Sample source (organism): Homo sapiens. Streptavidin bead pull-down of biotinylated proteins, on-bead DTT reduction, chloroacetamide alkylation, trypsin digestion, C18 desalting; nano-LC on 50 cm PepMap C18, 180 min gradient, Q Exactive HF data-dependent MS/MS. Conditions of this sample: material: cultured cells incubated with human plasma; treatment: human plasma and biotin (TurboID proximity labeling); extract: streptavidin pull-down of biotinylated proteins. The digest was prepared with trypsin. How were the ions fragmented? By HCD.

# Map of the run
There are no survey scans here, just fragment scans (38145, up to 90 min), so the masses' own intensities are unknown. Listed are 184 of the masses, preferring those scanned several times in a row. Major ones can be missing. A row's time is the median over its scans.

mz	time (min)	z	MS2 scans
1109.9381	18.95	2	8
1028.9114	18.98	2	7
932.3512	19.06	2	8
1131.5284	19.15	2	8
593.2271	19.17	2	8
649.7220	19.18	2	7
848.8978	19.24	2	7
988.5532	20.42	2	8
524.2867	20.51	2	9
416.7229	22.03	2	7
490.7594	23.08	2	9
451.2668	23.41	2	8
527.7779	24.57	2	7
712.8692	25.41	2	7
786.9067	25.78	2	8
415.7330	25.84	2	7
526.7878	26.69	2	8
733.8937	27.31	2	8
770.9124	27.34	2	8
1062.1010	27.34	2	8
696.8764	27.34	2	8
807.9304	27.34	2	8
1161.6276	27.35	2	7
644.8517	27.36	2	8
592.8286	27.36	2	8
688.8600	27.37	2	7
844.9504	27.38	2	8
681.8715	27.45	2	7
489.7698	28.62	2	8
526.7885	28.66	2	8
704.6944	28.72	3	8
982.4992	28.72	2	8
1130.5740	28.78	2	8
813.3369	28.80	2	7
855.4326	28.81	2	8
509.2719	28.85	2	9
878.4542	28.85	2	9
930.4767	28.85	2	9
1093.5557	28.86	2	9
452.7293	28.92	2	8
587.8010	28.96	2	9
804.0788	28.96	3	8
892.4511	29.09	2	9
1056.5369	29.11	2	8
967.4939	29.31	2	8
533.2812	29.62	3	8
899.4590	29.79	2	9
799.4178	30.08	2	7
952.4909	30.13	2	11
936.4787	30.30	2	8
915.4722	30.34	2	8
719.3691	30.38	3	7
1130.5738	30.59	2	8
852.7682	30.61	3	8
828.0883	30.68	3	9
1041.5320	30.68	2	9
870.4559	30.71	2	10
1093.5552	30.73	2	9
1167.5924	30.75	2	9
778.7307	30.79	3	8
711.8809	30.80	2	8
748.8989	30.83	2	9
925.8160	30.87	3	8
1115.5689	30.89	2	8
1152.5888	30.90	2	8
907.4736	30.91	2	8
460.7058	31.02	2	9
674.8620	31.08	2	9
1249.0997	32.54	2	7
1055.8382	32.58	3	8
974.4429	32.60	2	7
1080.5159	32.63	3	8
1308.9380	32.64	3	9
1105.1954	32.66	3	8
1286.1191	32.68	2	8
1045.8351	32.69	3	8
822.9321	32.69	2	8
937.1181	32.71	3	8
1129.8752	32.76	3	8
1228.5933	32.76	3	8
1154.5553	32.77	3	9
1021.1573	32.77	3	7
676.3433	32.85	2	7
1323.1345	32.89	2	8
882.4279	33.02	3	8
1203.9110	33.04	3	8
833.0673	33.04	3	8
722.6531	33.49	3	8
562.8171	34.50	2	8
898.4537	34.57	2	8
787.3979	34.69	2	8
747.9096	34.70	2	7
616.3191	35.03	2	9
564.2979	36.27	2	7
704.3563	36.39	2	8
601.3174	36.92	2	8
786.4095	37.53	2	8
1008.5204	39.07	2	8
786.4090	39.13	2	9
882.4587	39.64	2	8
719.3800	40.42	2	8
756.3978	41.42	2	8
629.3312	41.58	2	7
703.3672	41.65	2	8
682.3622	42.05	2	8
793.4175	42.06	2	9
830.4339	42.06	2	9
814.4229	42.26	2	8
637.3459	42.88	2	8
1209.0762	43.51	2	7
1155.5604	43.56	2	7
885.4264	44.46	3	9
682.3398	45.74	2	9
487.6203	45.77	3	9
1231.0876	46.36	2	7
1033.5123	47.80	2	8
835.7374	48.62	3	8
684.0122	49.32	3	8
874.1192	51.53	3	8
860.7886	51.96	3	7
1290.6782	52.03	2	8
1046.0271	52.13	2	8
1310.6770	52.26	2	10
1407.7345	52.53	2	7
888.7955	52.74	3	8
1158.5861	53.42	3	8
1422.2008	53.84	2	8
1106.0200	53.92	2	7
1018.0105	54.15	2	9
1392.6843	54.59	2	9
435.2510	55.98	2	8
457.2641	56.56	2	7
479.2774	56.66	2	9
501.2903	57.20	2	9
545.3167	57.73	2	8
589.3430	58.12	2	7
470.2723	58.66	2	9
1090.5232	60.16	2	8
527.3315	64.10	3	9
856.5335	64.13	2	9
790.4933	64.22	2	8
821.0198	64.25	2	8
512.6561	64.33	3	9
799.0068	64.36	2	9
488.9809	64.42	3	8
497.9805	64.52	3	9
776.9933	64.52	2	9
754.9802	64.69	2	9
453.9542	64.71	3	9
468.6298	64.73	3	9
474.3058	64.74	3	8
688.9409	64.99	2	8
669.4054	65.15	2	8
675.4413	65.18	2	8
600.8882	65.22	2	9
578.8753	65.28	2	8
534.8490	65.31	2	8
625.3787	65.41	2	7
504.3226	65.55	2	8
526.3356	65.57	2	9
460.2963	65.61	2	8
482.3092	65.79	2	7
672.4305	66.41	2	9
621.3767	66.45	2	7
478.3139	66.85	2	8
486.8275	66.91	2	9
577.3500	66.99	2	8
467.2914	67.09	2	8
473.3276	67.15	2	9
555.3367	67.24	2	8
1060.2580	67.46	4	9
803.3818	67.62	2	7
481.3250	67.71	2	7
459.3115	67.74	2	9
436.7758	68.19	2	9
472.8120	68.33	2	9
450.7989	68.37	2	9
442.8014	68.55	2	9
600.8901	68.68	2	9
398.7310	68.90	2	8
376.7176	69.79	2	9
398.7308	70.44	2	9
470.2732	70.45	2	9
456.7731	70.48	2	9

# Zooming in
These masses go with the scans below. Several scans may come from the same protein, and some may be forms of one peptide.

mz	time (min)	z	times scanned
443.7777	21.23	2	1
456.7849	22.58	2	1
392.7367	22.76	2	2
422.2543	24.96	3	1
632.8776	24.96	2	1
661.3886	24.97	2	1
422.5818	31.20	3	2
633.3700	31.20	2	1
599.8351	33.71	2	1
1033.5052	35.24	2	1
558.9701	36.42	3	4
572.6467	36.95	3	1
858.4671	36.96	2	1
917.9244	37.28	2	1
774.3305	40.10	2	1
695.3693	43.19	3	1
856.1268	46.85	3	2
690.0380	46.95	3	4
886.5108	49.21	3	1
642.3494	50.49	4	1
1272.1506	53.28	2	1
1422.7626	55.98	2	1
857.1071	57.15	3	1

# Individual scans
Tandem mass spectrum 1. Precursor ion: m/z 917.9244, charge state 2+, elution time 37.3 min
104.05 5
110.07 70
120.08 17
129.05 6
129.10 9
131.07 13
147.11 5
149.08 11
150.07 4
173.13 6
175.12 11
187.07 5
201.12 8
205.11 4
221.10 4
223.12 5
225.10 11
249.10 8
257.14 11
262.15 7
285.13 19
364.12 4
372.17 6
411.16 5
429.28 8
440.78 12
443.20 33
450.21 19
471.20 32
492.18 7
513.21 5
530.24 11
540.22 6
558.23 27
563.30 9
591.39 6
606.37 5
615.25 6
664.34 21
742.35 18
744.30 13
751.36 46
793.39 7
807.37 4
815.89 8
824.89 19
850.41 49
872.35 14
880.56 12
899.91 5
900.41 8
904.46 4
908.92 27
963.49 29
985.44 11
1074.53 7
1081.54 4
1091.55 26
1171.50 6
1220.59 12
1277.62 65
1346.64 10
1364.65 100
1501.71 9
Shortlist:
* GEFHSGEQLGETLGMSR | 99%
Source protein: Bifunctional ligase/repressor BirA (birA, P06709, Escherichia coli), a common contaminant
Ion assignments: immonium M = 104.05, immonium H = 110.07, immonium F = 120.08, y1 = 175.12, b2 = 187.07, int HS = 225.10, int FH-CO = 257.14, y2 = 262.15, int FH = 285.13, int FHS = 372.17, int HSGE = 411.16, a4 = 443.20, y4 = 450.21, b4 = 471.20, a5 = 530.24, b5-H2O = 540.22, b5 = 558.23, y5 = 563.30, b6 = 615.25, y6 = 664.34, y14-H2O++ = 742.35, b7 = 744.30, y14++ = 751.36, y7 = 793.39, y15-H2O++ = 815.89, y15++ = 824.89, y8 = 850.41, b8 = 872.35, precursor-H2O++ = 908.92, y9 = 963.49, b9 = 985.44, y10-NH3 = 1074.53, y10 = 1091.55, b11 = 1171.50, y11 = 1220.59, y12 = 1277.62, y13-H2O = 1346.64, y13 = 1364.65, y14 = 1501.71

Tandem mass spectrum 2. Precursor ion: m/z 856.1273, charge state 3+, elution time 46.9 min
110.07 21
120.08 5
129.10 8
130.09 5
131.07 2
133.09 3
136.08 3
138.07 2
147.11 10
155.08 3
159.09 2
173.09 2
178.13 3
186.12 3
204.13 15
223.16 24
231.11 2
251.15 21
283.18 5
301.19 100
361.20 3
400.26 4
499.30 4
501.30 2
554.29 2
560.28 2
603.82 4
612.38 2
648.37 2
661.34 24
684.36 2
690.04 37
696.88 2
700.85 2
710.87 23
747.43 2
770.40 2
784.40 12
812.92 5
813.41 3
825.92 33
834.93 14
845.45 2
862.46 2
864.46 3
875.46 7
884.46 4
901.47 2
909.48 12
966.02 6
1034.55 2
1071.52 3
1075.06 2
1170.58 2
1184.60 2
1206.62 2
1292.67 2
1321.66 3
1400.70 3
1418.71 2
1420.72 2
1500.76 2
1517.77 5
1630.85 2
Shortlist:
* AAIN[Deamidated]KHIQTLRDWGVDVFTVPGK | 85%
* AAINKHIQTLRDWGVDVFTVPGK selected as M+1 | 10%
Either deamidation, or the instrument picked a heavier isotope.
Source protein: Bifunctional ligase/repressor BirA (birA, P06709, Escherichia coli), a common contaminant
Ion assignments (best match): immonium H = 110.07, immonium F = 120.08, y1-H2O = 129.10, y1-NH3 = 130.09, y1 = 147.11, immonium W = 159.09, y2-H2O = 186.12, y2 = 204.13, y3-H2O = 283.18, y3 = 301.19, y4 = 400.26, int QTLR = 499.30, y5 = 501.30, y6 = 648.37, y7 = 747.43, y15++ = 845.45, y8 = 862.46, b16-H2O++ = 901.47, y16++ = 909.48, y17++ = 966.02, y18++ = 1034.55, b19-H2O++ = 1075.06

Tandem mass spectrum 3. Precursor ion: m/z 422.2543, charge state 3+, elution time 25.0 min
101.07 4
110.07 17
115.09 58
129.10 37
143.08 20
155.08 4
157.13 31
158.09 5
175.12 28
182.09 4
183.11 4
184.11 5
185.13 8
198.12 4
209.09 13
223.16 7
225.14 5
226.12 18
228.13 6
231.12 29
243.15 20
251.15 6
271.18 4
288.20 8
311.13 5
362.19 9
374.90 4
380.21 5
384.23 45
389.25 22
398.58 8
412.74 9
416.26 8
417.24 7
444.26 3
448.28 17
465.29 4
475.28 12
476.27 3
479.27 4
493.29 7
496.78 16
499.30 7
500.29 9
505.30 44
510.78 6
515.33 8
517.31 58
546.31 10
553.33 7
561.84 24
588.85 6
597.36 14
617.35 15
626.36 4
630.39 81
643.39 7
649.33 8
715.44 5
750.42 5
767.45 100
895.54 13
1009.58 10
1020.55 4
Shortlist:
* AAINKHIQTLR | 99%
Source protein: Bifunctional ligase/repressor BirA (birA, P06709, Escherichia coli), a common contaminant
Ion assignments: immonium Q = 101.07, immonium H = 110.07, a2 = 115.09, b2 = 143.08, int AI-CO = 157.13, y1-NH3 = 158.09, y1 = 175.12, int AI = 185.13, int HI-CO = 223.16, int IN = 228.13, int NK = 243.15, int HI = 251.15, y2-NH3 = 271.18, y2 = 288.20, y9+++ = 374.90, int NKH = 380.21, y6++ = 384.23, y3 = 389.25, y10+++ = 398.58, y7++ = 448.28, int INKH = 493.29, y8-NH3++ = 496.78, y4-H2O = 499.30, y4-NH3 = 500.29, y8++ = 505.30, y4 = 517.31, y9-NH3++ = 553.33, y9++ = 561.84, y10-NH3++ = 588.85, y10++ = 597.36, b6-H2O = 617.35, y5 = 630.39, y6-NH3 = 750.42, y6 = 767.45, y7 = 895.54, y8 = 1009.58

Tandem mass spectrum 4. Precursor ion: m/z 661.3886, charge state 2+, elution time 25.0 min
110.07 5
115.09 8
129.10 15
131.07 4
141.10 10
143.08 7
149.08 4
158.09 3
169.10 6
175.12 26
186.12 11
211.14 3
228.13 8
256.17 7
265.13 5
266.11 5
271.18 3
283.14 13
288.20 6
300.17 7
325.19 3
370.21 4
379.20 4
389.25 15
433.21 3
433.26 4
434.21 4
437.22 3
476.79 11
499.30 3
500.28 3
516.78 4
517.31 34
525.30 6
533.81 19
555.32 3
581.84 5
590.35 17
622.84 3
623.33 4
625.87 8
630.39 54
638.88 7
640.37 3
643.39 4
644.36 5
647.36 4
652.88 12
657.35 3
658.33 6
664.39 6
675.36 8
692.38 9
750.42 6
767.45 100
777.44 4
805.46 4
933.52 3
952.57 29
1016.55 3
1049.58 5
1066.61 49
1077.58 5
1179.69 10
Relative to scan 3, the neutral mass is about 57.02 Da heavier. Recurring here: that scan's b2, y1, y2, y3, y4, y5 and y6. Shifted by that mass, divided by the ion's charge: scan 3's y7 to 952.57, y7++ to 476.79, y8 to 1066.61, y8++ to 533.81, y9++ to 590.35.
Shortlist:
* AAINK[Carbamidomethyl]HIQTLR | 90%
Source protein: Bifunctional ligase/repressor BirA (birA, P06709, Escherichia coli), a common contaminant
Ion assignments: immonium H = 110.07, a2 = 115.09, b2 = 143.08, y1-NH3 = 158.09, y1 = 175.12, int IN = 228.13, b3 = 256.17, y2-NH3 = 271.18, y2 = 288.20, int NK[Carbamidomethyl] = 300.17, b4 = 370.21, y3 = 389.25, int NK[Carbamidomethyl]H = 437.22, y7++ = 476.79, y4-H2O = 499.30, y4-NH3 = 500.28, y4 = 517.31, y8-NH3++ = 525.30, y8++ = 533.81, b5 = 555.32, y9-NH3++ = 581.84, y9++ = 590.35, y10++ = 625.87, y5 = 630.39, precursor-NH3++ = 652.88, a6 = 664.39, b6-NH3 = 675.36, b6 = 692.38, y6-NH3 = 750.42, y6 = 767.45, b7 = 805.46, b8 = 933.52, y7 = 952.57, y8-NH3 = 1049.58, y8 = 1066.61, y9 = 1179.69

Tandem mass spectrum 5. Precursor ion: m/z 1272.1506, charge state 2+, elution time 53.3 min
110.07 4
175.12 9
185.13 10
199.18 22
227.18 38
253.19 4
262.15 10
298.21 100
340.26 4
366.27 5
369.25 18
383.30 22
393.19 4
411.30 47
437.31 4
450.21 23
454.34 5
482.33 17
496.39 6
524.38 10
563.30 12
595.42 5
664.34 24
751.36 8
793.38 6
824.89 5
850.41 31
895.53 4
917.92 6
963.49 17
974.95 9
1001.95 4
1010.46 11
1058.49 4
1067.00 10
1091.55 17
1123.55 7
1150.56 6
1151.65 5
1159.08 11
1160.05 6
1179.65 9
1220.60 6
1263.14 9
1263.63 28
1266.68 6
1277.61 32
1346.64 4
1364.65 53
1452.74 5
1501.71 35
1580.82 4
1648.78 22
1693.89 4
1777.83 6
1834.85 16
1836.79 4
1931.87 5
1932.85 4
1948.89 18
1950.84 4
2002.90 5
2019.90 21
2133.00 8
Compared with scan 1, the neutral mass is about 708.45 Da heavier. The peaks in common include that scan's y9, y10, y11, y12, y13, y14, y14++ and y15++. Shifted by that mass: scan 1's b2 to 895.53 (b9 here), b4 to 1179.65 (b11 here), b5 to 1266.68 (b12 here), b7 to 1452.74 (b14 here), b8 to 1580.82 (b15 here).
Shortlist:
* LIALLANGEFHSGEQLGETLGMSR | 99%
Source protein: Bifunctional ligase/repressor BirA (birA, P06709, Escherichia coli), a common contaminant
Ion assignments: immonium H = 110.07, y1 = 175.12, int IA = 185.13, a2 = 199.18, b2 = 227.18, y2 = 262.15, b3 = 298.21, int ALLA = 369.25, a4 = 383.30, y3 = 393.19, b4 = 411.30, y4 = 450.21, a5 = 496.39, b5 = 524.38, y5 = 563.30, b6 = 595.42, y6 = 664.34, y14++ = 751.36, y7 = 793.38, y15++ = 824.89, y8 = 850.41, b9 = 895.53, y17++ = 917.92, y9 = 963.49, y18++ = 974.95, y19-NH3++ = 1001.95, y19++ = 1010.46, y20-NH3++ = 1058.49, y20++ = 1067.00, y10 = 1091.55, y21++ = 1123.55, y22-NH3++ = 1150.56, a11 = 1151.65, b11 = 1179.65, y11 = 1220.60, precursor-H2O++ = 1263.14, precursor-NH3++ = 1263.63, b12 = 1266.68, y12 = 1277.61, y13-H2O = 1346.64, y13 = 1364.65, b14 = 1452.74, y14 = 1501.71, b15 = 1580.82, y15 = 1648.78, b16 = 1693.89, y16 = 1777.83, y17 = 1834.85, y18 = 1948.89, y19-NH3 = 2002.90, y20 = 2133.00

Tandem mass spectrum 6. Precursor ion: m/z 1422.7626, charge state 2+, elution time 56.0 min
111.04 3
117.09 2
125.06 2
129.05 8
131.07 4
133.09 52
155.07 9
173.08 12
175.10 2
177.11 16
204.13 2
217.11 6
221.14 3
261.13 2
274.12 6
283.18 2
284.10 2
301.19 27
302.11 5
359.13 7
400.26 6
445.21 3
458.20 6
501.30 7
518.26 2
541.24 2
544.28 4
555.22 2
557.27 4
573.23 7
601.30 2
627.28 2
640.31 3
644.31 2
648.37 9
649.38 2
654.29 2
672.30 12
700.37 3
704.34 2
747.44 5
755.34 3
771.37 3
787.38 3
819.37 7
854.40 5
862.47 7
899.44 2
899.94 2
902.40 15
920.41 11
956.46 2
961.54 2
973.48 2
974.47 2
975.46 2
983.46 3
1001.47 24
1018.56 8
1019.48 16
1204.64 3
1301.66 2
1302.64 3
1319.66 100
Shortlist:
* DWGVDVFTVPGKGYSLPEPIQLLNAK selected as M+1 | 85%
Source protein: Bifunctional ligase/repressor BirA (birA, P06709, Escherichia coli), a common contaminant
Ion assignments: a2 = 274.12, int PGK = 283.18, b2-H2O = 284.10, b2 = 302.11, b3 = 359.13, b4 = 458.20, b5-H2O = 555.22, b5 = 573.23, b6-H2O = 654.29, b6 = 672.30, b7 = 819.37, b8-H2O = 902.40, b8 = 920.41, b18++ = 974.47, b9-H2O = 1001.47, b9 = 1019.48, b12 = 1301.66

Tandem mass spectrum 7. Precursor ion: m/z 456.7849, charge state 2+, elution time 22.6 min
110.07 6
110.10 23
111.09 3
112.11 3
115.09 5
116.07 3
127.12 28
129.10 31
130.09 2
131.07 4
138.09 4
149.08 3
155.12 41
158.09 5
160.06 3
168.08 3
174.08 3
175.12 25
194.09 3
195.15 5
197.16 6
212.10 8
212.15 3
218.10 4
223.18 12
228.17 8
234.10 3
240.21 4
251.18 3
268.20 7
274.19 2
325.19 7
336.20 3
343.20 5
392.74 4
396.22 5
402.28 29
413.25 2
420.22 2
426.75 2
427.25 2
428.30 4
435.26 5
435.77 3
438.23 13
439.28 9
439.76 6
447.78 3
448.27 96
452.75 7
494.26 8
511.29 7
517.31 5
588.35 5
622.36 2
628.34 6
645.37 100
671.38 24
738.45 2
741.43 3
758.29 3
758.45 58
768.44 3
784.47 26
Shortlist:
* [Delta:H(2)C(2)]-KLGADKVR | 90%
Source protein: Bifunctional ligase/repressor BirA (birA, P06709, Escherichia coli), a common contaminant
Ion assignments: a1 = 127.12, b1 = 155.12, y1-NH3 = 158.09, y1 = 175.12, int KV = 228.17, a2 = 240.21, b2-NH3 = 251.18, b2 = 268.20, y2 = 274.19, int DKV = 343.20, y3 = 402.28, precursor-H2O++ = 447.78, precursor-NH3++ = 448.27, b5-NH3 = 494.26, b5 = 511.29, y4 = 517.31, y5 = 588.35, b6-NH3 = 622.36, y6-NH3 = 628.34, y6 = 645.37, b7 = 738.45, y7-NH3 = 741.43, y7 = 758.45

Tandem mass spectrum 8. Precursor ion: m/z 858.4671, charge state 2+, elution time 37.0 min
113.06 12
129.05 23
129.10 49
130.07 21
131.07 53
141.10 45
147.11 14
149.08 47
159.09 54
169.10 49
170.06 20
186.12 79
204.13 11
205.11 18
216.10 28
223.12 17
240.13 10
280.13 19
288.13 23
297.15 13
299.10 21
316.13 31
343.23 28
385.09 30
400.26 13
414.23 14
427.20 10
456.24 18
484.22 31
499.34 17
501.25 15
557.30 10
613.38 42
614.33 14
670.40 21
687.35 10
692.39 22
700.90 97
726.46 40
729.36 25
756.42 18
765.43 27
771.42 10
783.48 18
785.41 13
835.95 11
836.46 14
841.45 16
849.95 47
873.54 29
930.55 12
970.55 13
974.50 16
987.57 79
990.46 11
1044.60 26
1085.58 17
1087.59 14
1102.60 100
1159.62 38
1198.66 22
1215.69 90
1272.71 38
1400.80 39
Shortlist:
* WEK[Carbamidomethyl]LDNFINRPVK | 75%
Source protein: Bifunctional ligase/repressor BirA (birA, P06709, Escherichia coli), a common contaminant, if the peptide is right
Ion assignments: y1-H2O = 129.10, y1 = 147.11, immonium W = 159.09, a2 = 288.13, b2 = 316.13, y3 = 343.23, int K[Carbamidomethyl]LD = 414.23, b3-NH3 = 484.22, y4 = 499.34, b3 = 501.25, y5 = 613.38, b4 = 614.33, b10++ = 687.35, y11-NH3++ = 692.39, y11++ = 700.90, y6 = 726.46, b5 = 729.36, y12-H2O++ = 756.42, y12++ = 765.43, b12++ = 785.41, precursor-NH3++ = 849.95, y7 = 873.54, y8-NH3 = 970.55, y8 = 987.57, y9-NH3 = 1085.58, y9 = 1102.60, y10-NH3 = 1198.66, y10 = 1215.69, y11 = 1400.80

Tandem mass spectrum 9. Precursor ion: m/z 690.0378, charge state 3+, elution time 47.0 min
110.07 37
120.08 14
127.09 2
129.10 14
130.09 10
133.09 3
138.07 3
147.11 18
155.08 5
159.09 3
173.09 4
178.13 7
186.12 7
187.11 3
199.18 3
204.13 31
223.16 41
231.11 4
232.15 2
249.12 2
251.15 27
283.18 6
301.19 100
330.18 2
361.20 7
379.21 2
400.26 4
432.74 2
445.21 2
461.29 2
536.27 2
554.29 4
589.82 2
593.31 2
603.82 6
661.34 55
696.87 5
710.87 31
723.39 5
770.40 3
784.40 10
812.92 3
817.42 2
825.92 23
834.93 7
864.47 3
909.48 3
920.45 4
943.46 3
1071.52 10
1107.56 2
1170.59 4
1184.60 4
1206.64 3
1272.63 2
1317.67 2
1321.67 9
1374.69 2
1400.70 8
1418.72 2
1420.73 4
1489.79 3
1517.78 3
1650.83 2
Against scan 2, this peptide measures about 498.27 Da lighter. Recurring here: that scan's y1, y2, y3, y4 and y16++.
Shortlist:
* HIQTLRDWGVDVFTVPGK | 99%
Source protein: Bifunctional ligase/repressor BirA (birA, P06709, Escherichia coli), a common contaminant
Ion assignments: immonium H = 110.07, immonium F = 120.08, int PG-CO = 127.09, y1-H2O = 129.10, y1-NH3 = 130.09, y1 = 147.11, int PG = 155.08, immonium W = 159.09, y2-H2O = 186.12, y2-NH3 = 187.11, y2 = 204.13, a2 = 223.16, int FT-H2O = 231.11, int FT = 249.12, b2 = 251.15, y3-H2O = 283.18, y3 = 301.19, b3-H2O = 361.20, b3 = 379.21, y4 = 400.26, b7++ = 432.74, b9++ = 554.29, b10++ = 603.82, b11++ = 661.34, b12++ = 710.87, b13++ = 784.40, b14-H2O++ = 825.92, b14++ = 834.93, b7 = 864.47, y16++ = 909.48, b9 = 1107.56, b10 = 1206.64, b11 = 1321.67, b12 = 1420.73, b14-H2O = 1650.83

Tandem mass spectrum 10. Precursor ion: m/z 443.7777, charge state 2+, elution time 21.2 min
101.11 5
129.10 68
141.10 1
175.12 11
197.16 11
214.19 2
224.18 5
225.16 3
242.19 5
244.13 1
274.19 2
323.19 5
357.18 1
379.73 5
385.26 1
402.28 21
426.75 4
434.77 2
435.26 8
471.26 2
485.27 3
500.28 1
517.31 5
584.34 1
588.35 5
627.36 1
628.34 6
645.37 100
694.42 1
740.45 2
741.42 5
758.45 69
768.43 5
Relative to scan 7, the neutral mass is about 26.01 Da lighter. The peaks in common include scan 7's y1, y2, y3, y4, y5, y6 and y7. Shifted by that mass: scan 7's b2 to 242.19, b5 to 485.27.
Shortlist:
* KLGADKVR | 99%
Source protein: Bifunctional ligase/repressor BirA (birA, P06709, Escherichia coli), a common contaminant
Ion assignments: a1 = 101.11, y1 = 175.12, a2 = 214.19, b2-H2O = 224.18, b2-NH3 = 225.16, b2 = 242.19, int DK = 244.13, y2 = 274.19, y6++ = 323.19, int LGAD = 357.18, y7++ = 379.73, y3-NH3 = 385.26, y3 = 402.28, precursor-H2O++ = 434.77, precursor-NH3++ = 435.26, b5 = 485.27, y4-NH3 = 500.28, y4 = 517.31, y5 = 588.35, y6-H2O = 627.36, y6-NH3 = 628.34, y6 = 645.37, b7-H2O = 694.42, y7-H2O = 740.45, y7-NH3 = 741.42, y7 = 758.45

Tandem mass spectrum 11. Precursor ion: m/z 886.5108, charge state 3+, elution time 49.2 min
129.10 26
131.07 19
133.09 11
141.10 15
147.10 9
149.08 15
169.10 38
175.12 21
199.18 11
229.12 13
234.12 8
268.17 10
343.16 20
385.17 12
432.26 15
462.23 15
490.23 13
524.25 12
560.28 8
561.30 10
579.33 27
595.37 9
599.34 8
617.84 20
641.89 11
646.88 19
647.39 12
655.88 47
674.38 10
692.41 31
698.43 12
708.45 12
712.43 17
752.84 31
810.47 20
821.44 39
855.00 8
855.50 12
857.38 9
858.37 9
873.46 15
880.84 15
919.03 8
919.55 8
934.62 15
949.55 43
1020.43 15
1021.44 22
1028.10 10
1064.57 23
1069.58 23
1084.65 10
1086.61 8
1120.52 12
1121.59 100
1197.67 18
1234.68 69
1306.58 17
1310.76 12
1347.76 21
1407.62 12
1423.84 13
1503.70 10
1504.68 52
Shortlist:
* LDNFINRPVKLIIGDKEIFGISR | 99%
Source protein: Bifunctional ligase/repressor BirA (birA, P06709, Escherichia coli), a common contaminant
Ion assignments: y1 = 175.12, b2 = 229.12, b3 = 343.16, y4 = 432.26, a4 = 462.23, b4 = 490.23, y10++ = 561.30, y5 = 579.33, b10++ = 599.34, y11++ = 617.84, b11-H2O++ = 646.88, b11++ = 655.88, y12++ = 674.38, y6 = 692.41, b12++ = 712.43, y21+++ = 810.47, b7 = 873.46, precursor-NH3+++ = 880.84, b16++ = 919.03, y8 = 949.55, y18++ = 1028.10, y9 = 1064.57, b9 = 1069.58, y19++ = 1084.65, y10 = 1121.59, b10 = 1197.67, y11 = 1234.68, b11 = 1310.76, y12 = 1347.76, b12 = 1423.84

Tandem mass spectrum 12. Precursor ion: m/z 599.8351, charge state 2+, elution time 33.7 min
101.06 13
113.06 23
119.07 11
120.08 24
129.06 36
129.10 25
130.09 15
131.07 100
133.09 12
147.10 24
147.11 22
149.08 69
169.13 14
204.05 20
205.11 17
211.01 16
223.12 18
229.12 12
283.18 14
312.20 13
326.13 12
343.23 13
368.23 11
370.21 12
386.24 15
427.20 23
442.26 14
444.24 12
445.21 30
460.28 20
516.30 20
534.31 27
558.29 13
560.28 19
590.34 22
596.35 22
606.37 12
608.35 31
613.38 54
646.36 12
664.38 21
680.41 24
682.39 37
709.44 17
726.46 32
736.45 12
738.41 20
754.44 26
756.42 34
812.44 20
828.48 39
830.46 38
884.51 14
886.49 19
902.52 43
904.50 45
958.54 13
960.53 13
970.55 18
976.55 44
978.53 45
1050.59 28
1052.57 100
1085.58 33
Shortlist:
* LDN[Ammonia-loss]FINRPVK | 75%
Source protein: Bifunctional ligase/repressor BirA (birA, P06709, Escherichia coli), a common contaminant, if the peptide is right
Ion assignments: immonium F = 120.08, y1-H2O = 129.10, y1-NH3 = 130.09, y1 = 147.11, b2 = 229.12, b3 = 326.13, y3 = 343.23, y5-NH3 = 596.35, y5 = 613.38, y6-NH3 = 709.44, y6 = 726.46, y8 = 970.55, y9 = 1085.58

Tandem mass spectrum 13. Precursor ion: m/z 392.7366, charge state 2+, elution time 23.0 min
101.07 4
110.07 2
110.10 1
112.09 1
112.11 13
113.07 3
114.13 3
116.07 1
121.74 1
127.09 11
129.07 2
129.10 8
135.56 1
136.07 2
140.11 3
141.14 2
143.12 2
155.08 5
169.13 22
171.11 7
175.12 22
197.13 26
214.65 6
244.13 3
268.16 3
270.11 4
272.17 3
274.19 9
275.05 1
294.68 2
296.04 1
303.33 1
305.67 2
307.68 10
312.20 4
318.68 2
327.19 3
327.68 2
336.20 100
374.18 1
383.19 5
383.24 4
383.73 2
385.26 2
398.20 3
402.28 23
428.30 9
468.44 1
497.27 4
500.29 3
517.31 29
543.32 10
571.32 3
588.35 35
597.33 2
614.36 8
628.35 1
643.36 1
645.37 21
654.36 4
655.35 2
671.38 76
Shortlist: no confident match

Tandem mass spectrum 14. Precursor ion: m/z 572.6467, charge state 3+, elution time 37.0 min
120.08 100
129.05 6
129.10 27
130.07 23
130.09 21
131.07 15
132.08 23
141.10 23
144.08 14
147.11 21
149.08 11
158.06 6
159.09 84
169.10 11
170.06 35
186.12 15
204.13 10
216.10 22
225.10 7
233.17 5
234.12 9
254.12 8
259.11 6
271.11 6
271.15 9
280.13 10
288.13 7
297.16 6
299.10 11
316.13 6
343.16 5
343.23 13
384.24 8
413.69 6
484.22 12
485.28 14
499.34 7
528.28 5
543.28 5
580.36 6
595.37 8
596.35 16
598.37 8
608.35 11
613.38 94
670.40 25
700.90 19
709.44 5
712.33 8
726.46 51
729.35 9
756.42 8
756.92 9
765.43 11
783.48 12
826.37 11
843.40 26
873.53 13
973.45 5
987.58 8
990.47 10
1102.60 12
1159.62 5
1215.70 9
Shortlist:
* WEK[Carbamidomethyl]LDNFINRPVK | 75%
Source protein: Bifunctional ligase/repressor BirA (birA, P06709, Escherichia coli), a common contaminant, if the peptide is right
Ion assignments: immonium F = 120.08, y1-H2O = 129.10, y1-NH3 = 130.09, y1 = 147.11, immonium W = 159.09, int NR = 271.15, a2 = 288.13, b2 = 316.13, int LDN = 343.16, y3 = 343.23, int INR = 384.24, b6-NH3++ = 413.69, b3-NH3 = 484.22, y4 = 499.34, int K[Carbamidomethyl]LDN = 528.28, y5-NH3 = 596.35, y10++ = 608.35, y5 = 613.38, y11++ = 700.90, y6-NH3 = 709.44, b5-NH3 = 712.33, y6 = 726.46, b5 = 729.35, y12-H2O++ = 756.42, y12-NH3++ = 756.92, y12++ = 765.43, b6-NH3 = 826.37, b6 = 843.40, y7 = 873.53, b7-NH3 = 973.45, y8 = 987.58, b7 = 990.47, y9 = 1102.60

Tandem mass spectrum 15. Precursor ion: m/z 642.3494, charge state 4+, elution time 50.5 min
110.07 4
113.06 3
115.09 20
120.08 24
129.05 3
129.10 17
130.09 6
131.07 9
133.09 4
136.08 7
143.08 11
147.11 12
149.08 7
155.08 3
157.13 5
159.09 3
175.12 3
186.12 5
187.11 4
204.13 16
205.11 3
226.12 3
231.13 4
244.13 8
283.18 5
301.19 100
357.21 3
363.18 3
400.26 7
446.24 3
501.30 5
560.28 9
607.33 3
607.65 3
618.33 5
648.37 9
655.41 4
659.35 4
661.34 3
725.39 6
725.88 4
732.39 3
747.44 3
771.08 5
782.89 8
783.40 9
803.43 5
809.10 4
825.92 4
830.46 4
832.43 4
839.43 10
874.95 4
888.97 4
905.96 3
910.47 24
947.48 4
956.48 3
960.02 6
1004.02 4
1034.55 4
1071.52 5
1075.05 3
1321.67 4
Same neutral mass as scan 2, in a different charge state, but 4 min later. Recurring here: scan 2's y1, y2, y3, y4, y5, y6, y7 and y18++.
Shortlist:
* AAIN[Deamidated]KHIQTLRDWGVDVFTVPGK | 90%
Source protein: Bifunctional ligase/repressor BirA (birA, P06709, Escherichia coli), a common contaminant
Ion assignments: immonium H = 110.07, a2 = 115.09, immonium F = 120.08, y1-H2O = 129.10, y1-NH3 = 130.09, b2 = 143.08, y1 = 147.11, int PG = 155.08, immonium W = 159.09, y2-H2O = 186.12, y2-NH3 = 187.11, y2 = 204.13, int N[Deamidated]K = 244.13, y3-H2O = 283.18, y3 = 301.19, int IN[Deamidated]K = 357.21, y4 = 400.26, y5 = 501.30, b16+++ = 607.33, b6-H2O = 618.33, y6 = 648.37, y7 = 747.44, y20+++ = 771.08, b14++ = 803.43, b16++ = 910.47, b17++ = 960.02, y18++ = 1034.55, b19-H2O++ = 1075.05

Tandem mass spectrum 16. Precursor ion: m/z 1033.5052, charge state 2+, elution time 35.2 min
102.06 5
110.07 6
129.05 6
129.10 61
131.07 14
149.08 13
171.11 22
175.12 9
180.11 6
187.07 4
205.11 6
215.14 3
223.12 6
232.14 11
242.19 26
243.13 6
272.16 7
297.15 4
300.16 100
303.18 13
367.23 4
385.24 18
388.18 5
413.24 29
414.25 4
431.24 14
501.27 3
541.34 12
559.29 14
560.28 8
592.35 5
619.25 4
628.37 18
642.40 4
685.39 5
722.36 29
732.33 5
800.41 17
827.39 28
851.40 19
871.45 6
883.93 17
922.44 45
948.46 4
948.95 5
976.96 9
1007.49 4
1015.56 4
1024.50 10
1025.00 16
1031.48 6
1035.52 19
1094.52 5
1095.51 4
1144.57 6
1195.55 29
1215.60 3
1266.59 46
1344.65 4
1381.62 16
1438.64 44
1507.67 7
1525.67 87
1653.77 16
Shortlist:
* IGELKSGDAC[Carbamidomethyl]IAEYQQAGR | 99%
Source protein: Bifunctional ligase/repressor BirA (birA, P06709, Escherichia coli), a common contaminant
Ion assignments: immonium E = 102.06, b2 = 171.11, y1 = 175.12, int GE = 187.07, int EL-CO = 215.14, y2 = 232.14, int LK = 242.19, int EL = 243.13, a3 = 272.16, b3 = 300.16, y3 = 303.18, a4 = 385.24, int KSGD = 388.18, b4 = 413.24, y4 = 431.24, b5 = 541.34, y5 = 559.29, b6 = 628.37, b7 = 685.39, y6 = 722.36, b8 = 800.41, y15++ = 827.39, y7 = 851.40, b9 = 871.45, y16++ = 883.93, y8 = 922.44, y17++ = 948.46, y17++ iso1 = 948.95, y18++ = 976.96, precursor-H2O++ = 1024.50, precursor-NH3++ = 1025.00, b10 = 1031.48, y9 = 1035.52, b11 = 1144.57, y10 = 1195.55, b12 = 1215.60, y11 = 1266.59, b13 = 1344.65, y12 = 1381.62, y13 = 1438.64, y14-H2O = 1507.67, y14 = 1525.67, y15 = 1653.77

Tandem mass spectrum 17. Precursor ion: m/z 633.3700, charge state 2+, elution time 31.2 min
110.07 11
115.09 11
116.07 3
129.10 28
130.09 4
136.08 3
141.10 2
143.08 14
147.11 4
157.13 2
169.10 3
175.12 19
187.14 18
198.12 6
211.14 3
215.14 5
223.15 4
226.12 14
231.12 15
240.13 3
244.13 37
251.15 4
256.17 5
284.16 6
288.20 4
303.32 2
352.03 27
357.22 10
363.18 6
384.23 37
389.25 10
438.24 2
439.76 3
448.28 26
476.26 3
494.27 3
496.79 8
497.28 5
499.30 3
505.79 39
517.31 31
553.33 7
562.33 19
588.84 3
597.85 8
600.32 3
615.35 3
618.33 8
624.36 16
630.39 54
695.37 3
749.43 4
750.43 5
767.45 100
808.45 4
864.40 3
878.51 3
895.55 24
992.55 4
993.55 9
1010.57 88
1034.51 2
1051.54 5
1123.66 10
Compared with scan 3, the neutral mass is about 0.98 Da heavier. Recurring here: that scan's y2, y3, y4, y5, y6, y6++, y7 and y7++. Moved by the same mass, divided by the ion's charge: that scan's y8 to 1010.57, y8++ to 505.79, y9++ to 562.33, y10++ to 597.85.
Shortlist:
* AAIN[Deamidated]KHIQTLR | 99%
Source protein: Bifunctional ligase/repressor BirA (birA, P06709, Escherichia coli), a common contaminant
Ion assignments: immonium H = 110.07, a2 = 115.09, b2 = 143.08, y1 = 175.12, int TL-CO = 187.14, int TL = 215.14, int HI-CO = 223.15, int N[Deamidated]K = 244.13, int HI = 251.15, b3 = 256.17, y2 = 288.20, int IN[Deamidated]K = 357.22, y6++ = 384.23, y3 = 389.25, y7-NH3++ = 439.76, y7++ = 448.28, int IN[Deamidated]KH = 494.27, y8-H2O++ = 496.79, y8-NH3++ = 497.28, y4-H2O = 499.30, y8++ = 505.79, y4 = 517.31, y9-H2O++ = 553.33, y9++ = 562.33, y10-H2O++ = 588.84, y10++ = 597.85, b6-H2O = 618.33, precursor-H2O++ = 624.36, y5 = 630.39, b7 = 749.43, y6-NH3 = 750.43, y6 = 767.45, y7 = 895.55, y8-NH3 = 993.55, y8 = 1010.57, y9 = 1123.66

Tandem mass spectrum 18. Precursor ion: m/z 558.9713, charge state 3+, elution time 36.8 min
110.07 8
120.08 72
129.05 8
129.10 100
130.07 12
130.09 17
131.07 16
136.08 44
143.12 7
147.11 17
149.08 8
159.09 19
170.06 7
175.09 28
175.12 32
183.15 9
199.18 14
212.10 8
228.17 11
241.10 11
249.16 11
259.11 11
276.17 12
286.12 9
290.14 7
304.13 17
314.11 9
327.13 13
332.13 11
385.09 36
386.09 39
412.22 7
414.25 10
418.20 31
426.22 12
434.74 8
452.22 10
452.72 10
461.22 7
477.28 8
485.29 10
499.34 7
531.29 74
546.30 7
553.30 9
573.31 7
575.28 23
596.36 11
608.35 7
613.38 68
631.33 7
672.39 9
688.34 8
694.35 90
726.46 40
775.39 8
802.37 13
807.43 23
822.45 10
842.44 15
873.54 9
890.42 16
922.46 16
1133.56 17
Shortlist:
* W[Oxidation]EKLDNFINRPVK | 65%
Source protein: Bifunctional ligase/repressor BirA (birA, P06709, Escherichia coli), a common contaminant, if the peptide is right
Ion assignments: immonium F = 120.08, y1-H2O = 129.10, y1-NH3 = 130.09, y1 = 147.11, immonium W = 159.09, a1 = 175.09, y2-H2O = 228.17, a2 = 304.13, b2-H2O = 314.11, b2 = 332.13, y4 = 499.34, precursor-NH3+++ = 553.30, b4 = 573.31, y5-NH3 = 596.36, y10++ = 608.35, y5 = 613.38, y11++ = 672.39, b5 = 688.34, y6 = 726.46, b6 = 802.37, y7 = 873.54

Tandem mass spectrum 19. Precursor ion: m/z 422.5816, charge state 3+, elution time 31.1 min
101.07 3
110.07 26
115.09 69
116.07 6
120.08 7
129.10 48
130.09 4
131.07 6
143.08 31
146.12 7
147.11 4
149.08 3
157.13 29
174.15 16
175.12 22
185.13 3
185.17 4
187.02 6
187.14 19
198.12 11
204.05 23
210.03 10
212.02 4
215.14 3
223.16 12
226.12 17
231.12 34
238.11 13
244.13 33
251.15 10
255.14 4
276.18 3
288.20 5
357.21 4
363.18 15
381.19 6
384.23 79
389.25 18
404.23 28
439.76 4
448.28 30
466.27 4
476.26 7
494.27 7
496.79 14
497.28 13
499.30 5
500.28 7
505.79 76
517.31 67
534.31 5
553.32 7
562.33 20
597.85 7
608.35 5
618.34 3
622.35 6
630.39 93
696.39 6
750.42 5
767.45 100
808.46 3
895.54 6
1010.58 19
Same neutral mass as scan 17, at another charge and at about the same time. Recurring here: that scan's y5, y6, y6++, y7++, y8, y8++, y9++ and y10++.
Shortlist:
* AAIN[Deamidated]KHIQTLR | 99%
Source protein: Bifunctional ligase/repressor BirA (birA, P06709, Escherichia coli), a common contaminant
Ion assignments: immonium Q = 101.07, immonium H = 110.07, a2 = 115.09, b2 = 143.08, int AI-CO = 157.13, y1 = 175.12, int AI = 185.13, int TL-CO = 187.14, int TL = 215.14, int HI-CO = 223.16, int N[Deamidated]K = 244.13, int HI = 251.15, y2 = 288.20, int IN[Deamidated]K = 357.21, int N[Deamidated]KH = 381.19, y6++ = 384.23, y3 = 389.25, y7-NH3++ = 439.76, y7++ = 448.28, int IN[Deamidated]KH = 494.27, y8-H2O++ = 496.79, y8-NH3++ = 497.28, y4-H2O = 499.30, y4-NH3 = 500.28, y8++ = 505.79, y4 = 517.31, y9-H2O++ = 553.32, y9++ = 562.33, y10++ = 597.85, b6-H2O = 618.34, y5 = 630.39, y6-NH3 = 750.42, y6 = 767.45, y8 = 1010.58

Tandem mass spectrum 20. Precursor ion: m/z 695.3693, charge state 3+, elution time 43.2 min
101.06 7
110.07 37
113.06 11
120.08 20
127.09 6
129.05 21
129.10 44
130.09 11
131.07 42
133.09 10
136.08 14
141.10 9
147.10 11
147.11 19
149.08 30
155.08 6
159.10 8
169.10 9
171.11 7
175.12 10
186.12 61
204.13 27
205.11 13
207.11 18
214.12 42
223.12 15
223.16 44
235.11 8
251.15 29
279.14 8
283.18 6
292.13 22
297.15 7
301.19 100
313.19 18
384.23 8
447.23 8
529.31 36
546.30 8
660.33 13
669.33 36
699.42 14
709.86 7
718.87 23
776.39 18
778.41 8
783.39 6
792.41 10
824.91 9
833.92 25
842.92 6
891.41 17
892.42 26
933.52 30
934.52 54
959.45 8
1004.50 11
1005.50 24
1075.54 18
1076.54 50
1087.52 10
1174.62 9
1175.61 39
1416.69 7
Shortlist:
* HIQTLRDW[Oxidation]GVDVFTVPGK | 35%
Source protein: Bifunctional ligase/repressor BirA (birA, P06709, Escherichia coli), a common contaminant, if the peptide is right
Ion assignments: immonium H = 110.07, immonium F = 120.08, y1-H2O = 129.10, y1-NH3 = 130.09, y1 = 147.11, y2-H2O = 186.12, y2 = 204.13, a2 = 223.16, b2 = 251.15, y3-H2O = 283.18, y3 = 301.19, b11-H2O++ = 660.33, b11++ = 669.33, b12-H2O++ = 709.86, b12++ = 718.87, b13-H2O++ = 783.39, b13++ = 792.41, b14-H2O++ = 833.92, b14++ = 842.92

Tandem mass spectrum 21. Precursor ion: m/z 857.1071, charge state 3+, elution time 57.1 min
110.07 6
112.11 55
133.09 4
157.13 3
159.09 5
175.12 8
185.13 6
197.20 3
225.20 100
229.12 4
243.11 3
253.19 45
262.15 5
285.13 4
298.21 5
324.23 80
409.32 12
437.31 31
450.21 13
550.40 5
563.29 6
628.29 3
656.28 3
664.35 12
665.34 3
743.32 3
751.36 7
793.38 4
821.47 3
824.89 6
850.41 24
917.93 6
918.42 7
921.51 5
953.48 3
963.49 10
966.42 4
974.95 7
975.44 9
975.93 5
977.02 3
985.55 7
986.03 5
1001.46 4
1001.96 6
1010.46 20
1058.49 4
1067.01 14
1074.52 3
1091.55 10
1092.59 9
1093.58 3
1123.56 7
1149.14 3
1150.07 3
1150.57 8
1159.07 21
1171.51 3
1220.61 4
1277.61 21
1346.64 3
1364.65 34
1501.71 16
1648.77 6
Relative to scan 5, the neutral mass is about 26.01 Da heavier. Recurring here: scan 5's y14, y14++, y15, y15++, y17++, y18++, y19++ and y20++. Shifted by that mass: scan 5's b2 to 253.19, b3 to 324.23, b4 to 437.31, b5 to 550.40.
Shortlist:
* [Delta:H(2)C(2)]-LIALLANGEFHSGEQLGETLGMSR | 85%
Source protein: Bifunctional ligase/repressor BirA (birA, P06709, Escherichia coli), a common contaminant
Ion assignments: immonium H = 110.07, a1 = 112.11, int IA-CO = 157.13, y1 = 175.12, int IA = 185.13, a2 = 225.20, int ANG = 243.11, b2 = 253.19, y2 = 262.15, int FH = 285.13, int IAL = 298.21, b3 = 324.23, a4 = 409.32, b4 = 437.31, y4 = 450.21, b5 = 550.40, y5 = 563.29, y6 = 664.35, y14++ = 751.36, y7 = 793.38, y15++ = 824.89, y8 = 850.41, y17++ = 917.93, y17++ iso1 = 918.42, b18++ = 953.48, y9 = 963.49, y18-NH3++ = 966.42, y18++ = 974.95, y18++ iso1 = 975.44, y19-H2O++ = 1001.46, y19-NH3++ = 1001.96, y19++ = 1010.46, y20-NH3++ = 1058.49, y20++ = 1067.01, y10-NH3 = 1074.52, y10 = 1091.55, y22-H2O++ = 1150.07, y22-H2O++ iso1 = 1150.57, y22++ = 1159.07, y12 = 1277.61, y13-H2O = 1346.64, y13 = 1364.65, y14 = 1501.71, y15 = 1648.77

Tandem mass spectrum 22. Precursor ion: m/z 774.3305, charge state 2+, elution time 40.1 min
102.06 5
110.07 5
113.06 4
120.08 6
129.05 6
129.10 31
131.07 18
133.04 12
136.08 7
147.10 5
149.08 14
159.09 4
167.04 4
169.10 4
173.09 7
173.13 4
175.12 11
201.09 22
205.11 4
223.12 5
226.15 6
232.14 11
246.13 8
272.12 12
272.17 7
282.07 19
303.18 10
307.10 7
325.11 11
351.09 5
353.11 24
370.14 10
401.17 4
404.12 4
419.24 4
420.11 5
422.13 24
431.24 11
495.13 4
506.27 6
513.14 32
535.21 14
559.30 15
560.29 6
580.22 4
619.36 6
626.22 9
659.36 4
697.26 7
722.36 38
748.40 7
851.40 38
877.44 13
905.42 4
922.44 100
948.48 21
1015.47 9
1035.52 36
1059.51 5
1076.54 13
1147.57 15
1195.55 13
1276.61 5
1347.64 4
Compared with scan 16, this peptide measures about 518.35 Da lighter. Recurring here: that scan's y3, y4, y5, y6, y7, y8, y9 and y10. Moved by the same mass: scan 16's b8 to 282.07 (b3 here), b9 to 353.11 (b4 here), b10 to 513.14 (b5 here), b11 to 626.22 (b6 here), b12 to 697.26 (b7 here).
Shortlist:
* SGDAC[Carbamidomethyl]IAEYQQAGR, carrying a sodium ion in place of a proton (+21.982 Da) at an undetermined site | 90%
Source protein: Bifunctional ligase/repressor BirA (birA, P06709, Escherichia coli), a common contaminant
Ion assignments: immonium E = 102.06, immonium C(cam) = 133.04, immonium Y = 136.08, int AE-CO = 173.09, y1 = 175.12, int AE = 201.09, y2 = 232.14, b3 = 282.07, y3 = 303.18, a4 = 325.11, b4 = 353.11, y4 = 431.24, b5-H2O = 495.13, b5 = 513.14, y5 = 559.30, b6 = 626.22, b7 = 697.26, y6 = 722.36, y7 = 851.40, y8-NH3 = 905.42, y8 = 922.44, y9 = 1035.52, y10 = 1195.55

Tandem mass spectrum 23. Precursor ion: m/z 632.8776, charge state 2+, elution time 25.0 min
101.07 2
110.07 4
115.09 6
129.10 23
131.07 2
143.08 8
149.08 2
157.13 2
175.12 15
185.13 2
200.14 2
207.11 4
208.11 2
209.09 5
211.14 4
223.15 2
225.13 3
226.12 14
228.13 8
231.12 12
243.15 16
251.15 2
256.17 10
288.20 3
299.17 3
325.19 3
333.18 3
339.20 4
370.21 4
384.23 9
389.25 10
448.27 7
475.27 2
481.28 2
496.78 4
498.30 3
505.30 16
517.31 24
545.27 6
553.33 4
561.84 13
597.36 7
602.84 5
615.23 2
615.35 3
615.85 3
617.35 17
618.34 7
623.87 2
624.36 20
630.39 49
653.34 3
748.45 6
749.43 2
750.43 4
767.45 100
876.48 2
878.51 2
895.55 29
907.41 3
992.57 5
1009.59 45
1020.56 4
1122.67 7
The same neutral mass as scan 3, at another charge and at about the same time. Recurring here: scan 3's y6, y6++, y7, y7++, y8, y8++, y9++ and y10++.
Shortlist:
* AAINKHIQTLR | 99%
Source protein: Bifunctional ligase/repressor BirA (birA, P06709, Escherichia coli), a common contaminant
Ion assignments: immonium Q = 101.07, immonium H = 110.07, a2 = 115.09, b2 = 143.08, int AI-CO = 157.13, y1 = 175.12, int AI = 185.13, int IN-CO = 200.14, int HI-CO = 223.15, int IN = 228.13, int NK = 243.15, int HI = 251.15, b3 = 256.17, y2 = 288.20, int AIN = 299.17, b4 = 370.21, y6++ = 384.23, y3 = 389.25, y7++ = 448.27, b5-NH3 = 481.28, y8-NH3++ = 496.78, b5 = 498.30, y8++ = 505.30, y4 = 517.31, y9-NH3++ = 553.33, y9++ = 561.84, y10++ = 597.36, b6-H2O = 617.35, b6-NH3 = 618.34, precursor-H2O++ = 623.87, precursor-NH3++ = 624.36, y5 = 630.39, b7 = 748.45, y6-NH3 = 750.43, y6 = 767.45, y7 = 895.55, y8-NH3 = 992.57, y8 = 1009.59, y9 = 1122.67

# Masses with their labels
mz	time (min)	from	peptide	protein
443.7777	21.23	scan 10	KLGADKVR	birA of Escherichia coli, a contaminant
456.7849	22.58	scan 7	[Delta:H(2)C(2)]-KLGADKVR	birA of Escherichia coli, a contaminant
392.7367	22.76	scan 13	not assigned	-
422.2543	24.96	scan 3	AAINKHIQTLR	birA of Escherichia coli, a contaminant
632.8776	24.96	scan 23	AAINKHIQTLR	birA of Escherichia coli, a contaminant
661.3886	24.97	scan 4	AAINK[Carbamidomethyl]HIQTLR	birA of Escherichia coli, a contaminant
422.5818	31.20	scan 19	AAIN[Deamidated]KHIQTLR	birA of Escherichia coli, a contaminant
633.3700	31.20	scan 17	AAIN[Deamidated]KHIQTLR	birA of Escherichia coli, a contaminant
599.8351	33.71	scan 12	LDN[Ammonia-loss]FINRPVK (uncertain)	birA of Escherichia coli, a contaminant, if the peptide is right
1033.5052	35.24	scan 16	IGELKSGDAC[Carbamidomethyl]IAEYQQAGR	birA of Escherichia coli, a contaminant
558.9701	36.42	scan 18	W[Oxidation]EKLDNFINRPVK (uncertain)	birA of Escherichia coli, a contaminant, if the peptide is right
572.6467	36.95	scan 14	WEK[Carbamidomethyl]LDNFINRPVK (uncertain)	birA of Escherichia coli, a contaminant, if the peptide is right
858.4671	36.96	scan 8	WEK[Carbamidomethyl]LDNFINRPVK (uncertain)	birA of Escherichia coli, a contaminant, if the peptide is right
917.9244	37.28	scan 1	GEFHSGEQLGETLGMSR	birA of Escherichia coli, a contaminant
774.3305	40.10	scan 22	SGDAC[Carbamidomethyl]IAEYQQAGR plus a sodium ion in place of a proton (+21.982 Da), site not determined	birA of Escherichia coli, a contaminant
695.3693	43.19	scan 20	HIQTLRDW[Oxidation]GVDVFTVPGK (only a guess)	birA of Escherichia coli, a contaminant, if the peptide is right
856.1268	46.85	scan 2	AAIN[Deamidated]KHIQTLRDWGVDVFTVPGK	birA of Escherichia coli, a contaminant
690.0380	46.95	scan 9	HIQTLRDWGVDVFTVPGK	birA of Escherichia coli, a contaminant
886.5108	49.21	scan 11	LDNFINRPVKLIIGDKEIFGISR	birA of Escherichia coli, a contaminant
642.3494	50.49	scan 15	AAIN[Deamidated]KHIQTLRDWGVDVFTVPGK	birA of Escherichia coli, a contaminant
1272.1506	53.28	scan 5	LIALLANGEFHSGEQLGETLGMSR	birA of Escherichia coli, a contaminant
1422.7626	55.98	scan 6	DWGVDVFTVPGKGYSLPEPIQLLNAK selected as M+1	birA of Escherichia coli, a contaminant
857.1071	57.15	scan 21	[Delta:H(2)C(2)]-LIALLANGEFHSGEQLGETLGMSR	birA of Escherichia coli, a contaminant

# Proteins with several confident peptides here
- Scans 1, 2, 3, 4, 5, 6, 7, 9, 10, 11, 15, 16, 17, 19, 21, 22 and 23: 10 peptides of Bifunctional ligase/repressor BirA (birA, P06709, Escherichia coli), a common contaminant. These scans cover residues 10-70, 98-116, 163-170 and 268-290 of its 321 residues. Scans 8, 12, 14, 18 and 20 may belong here too.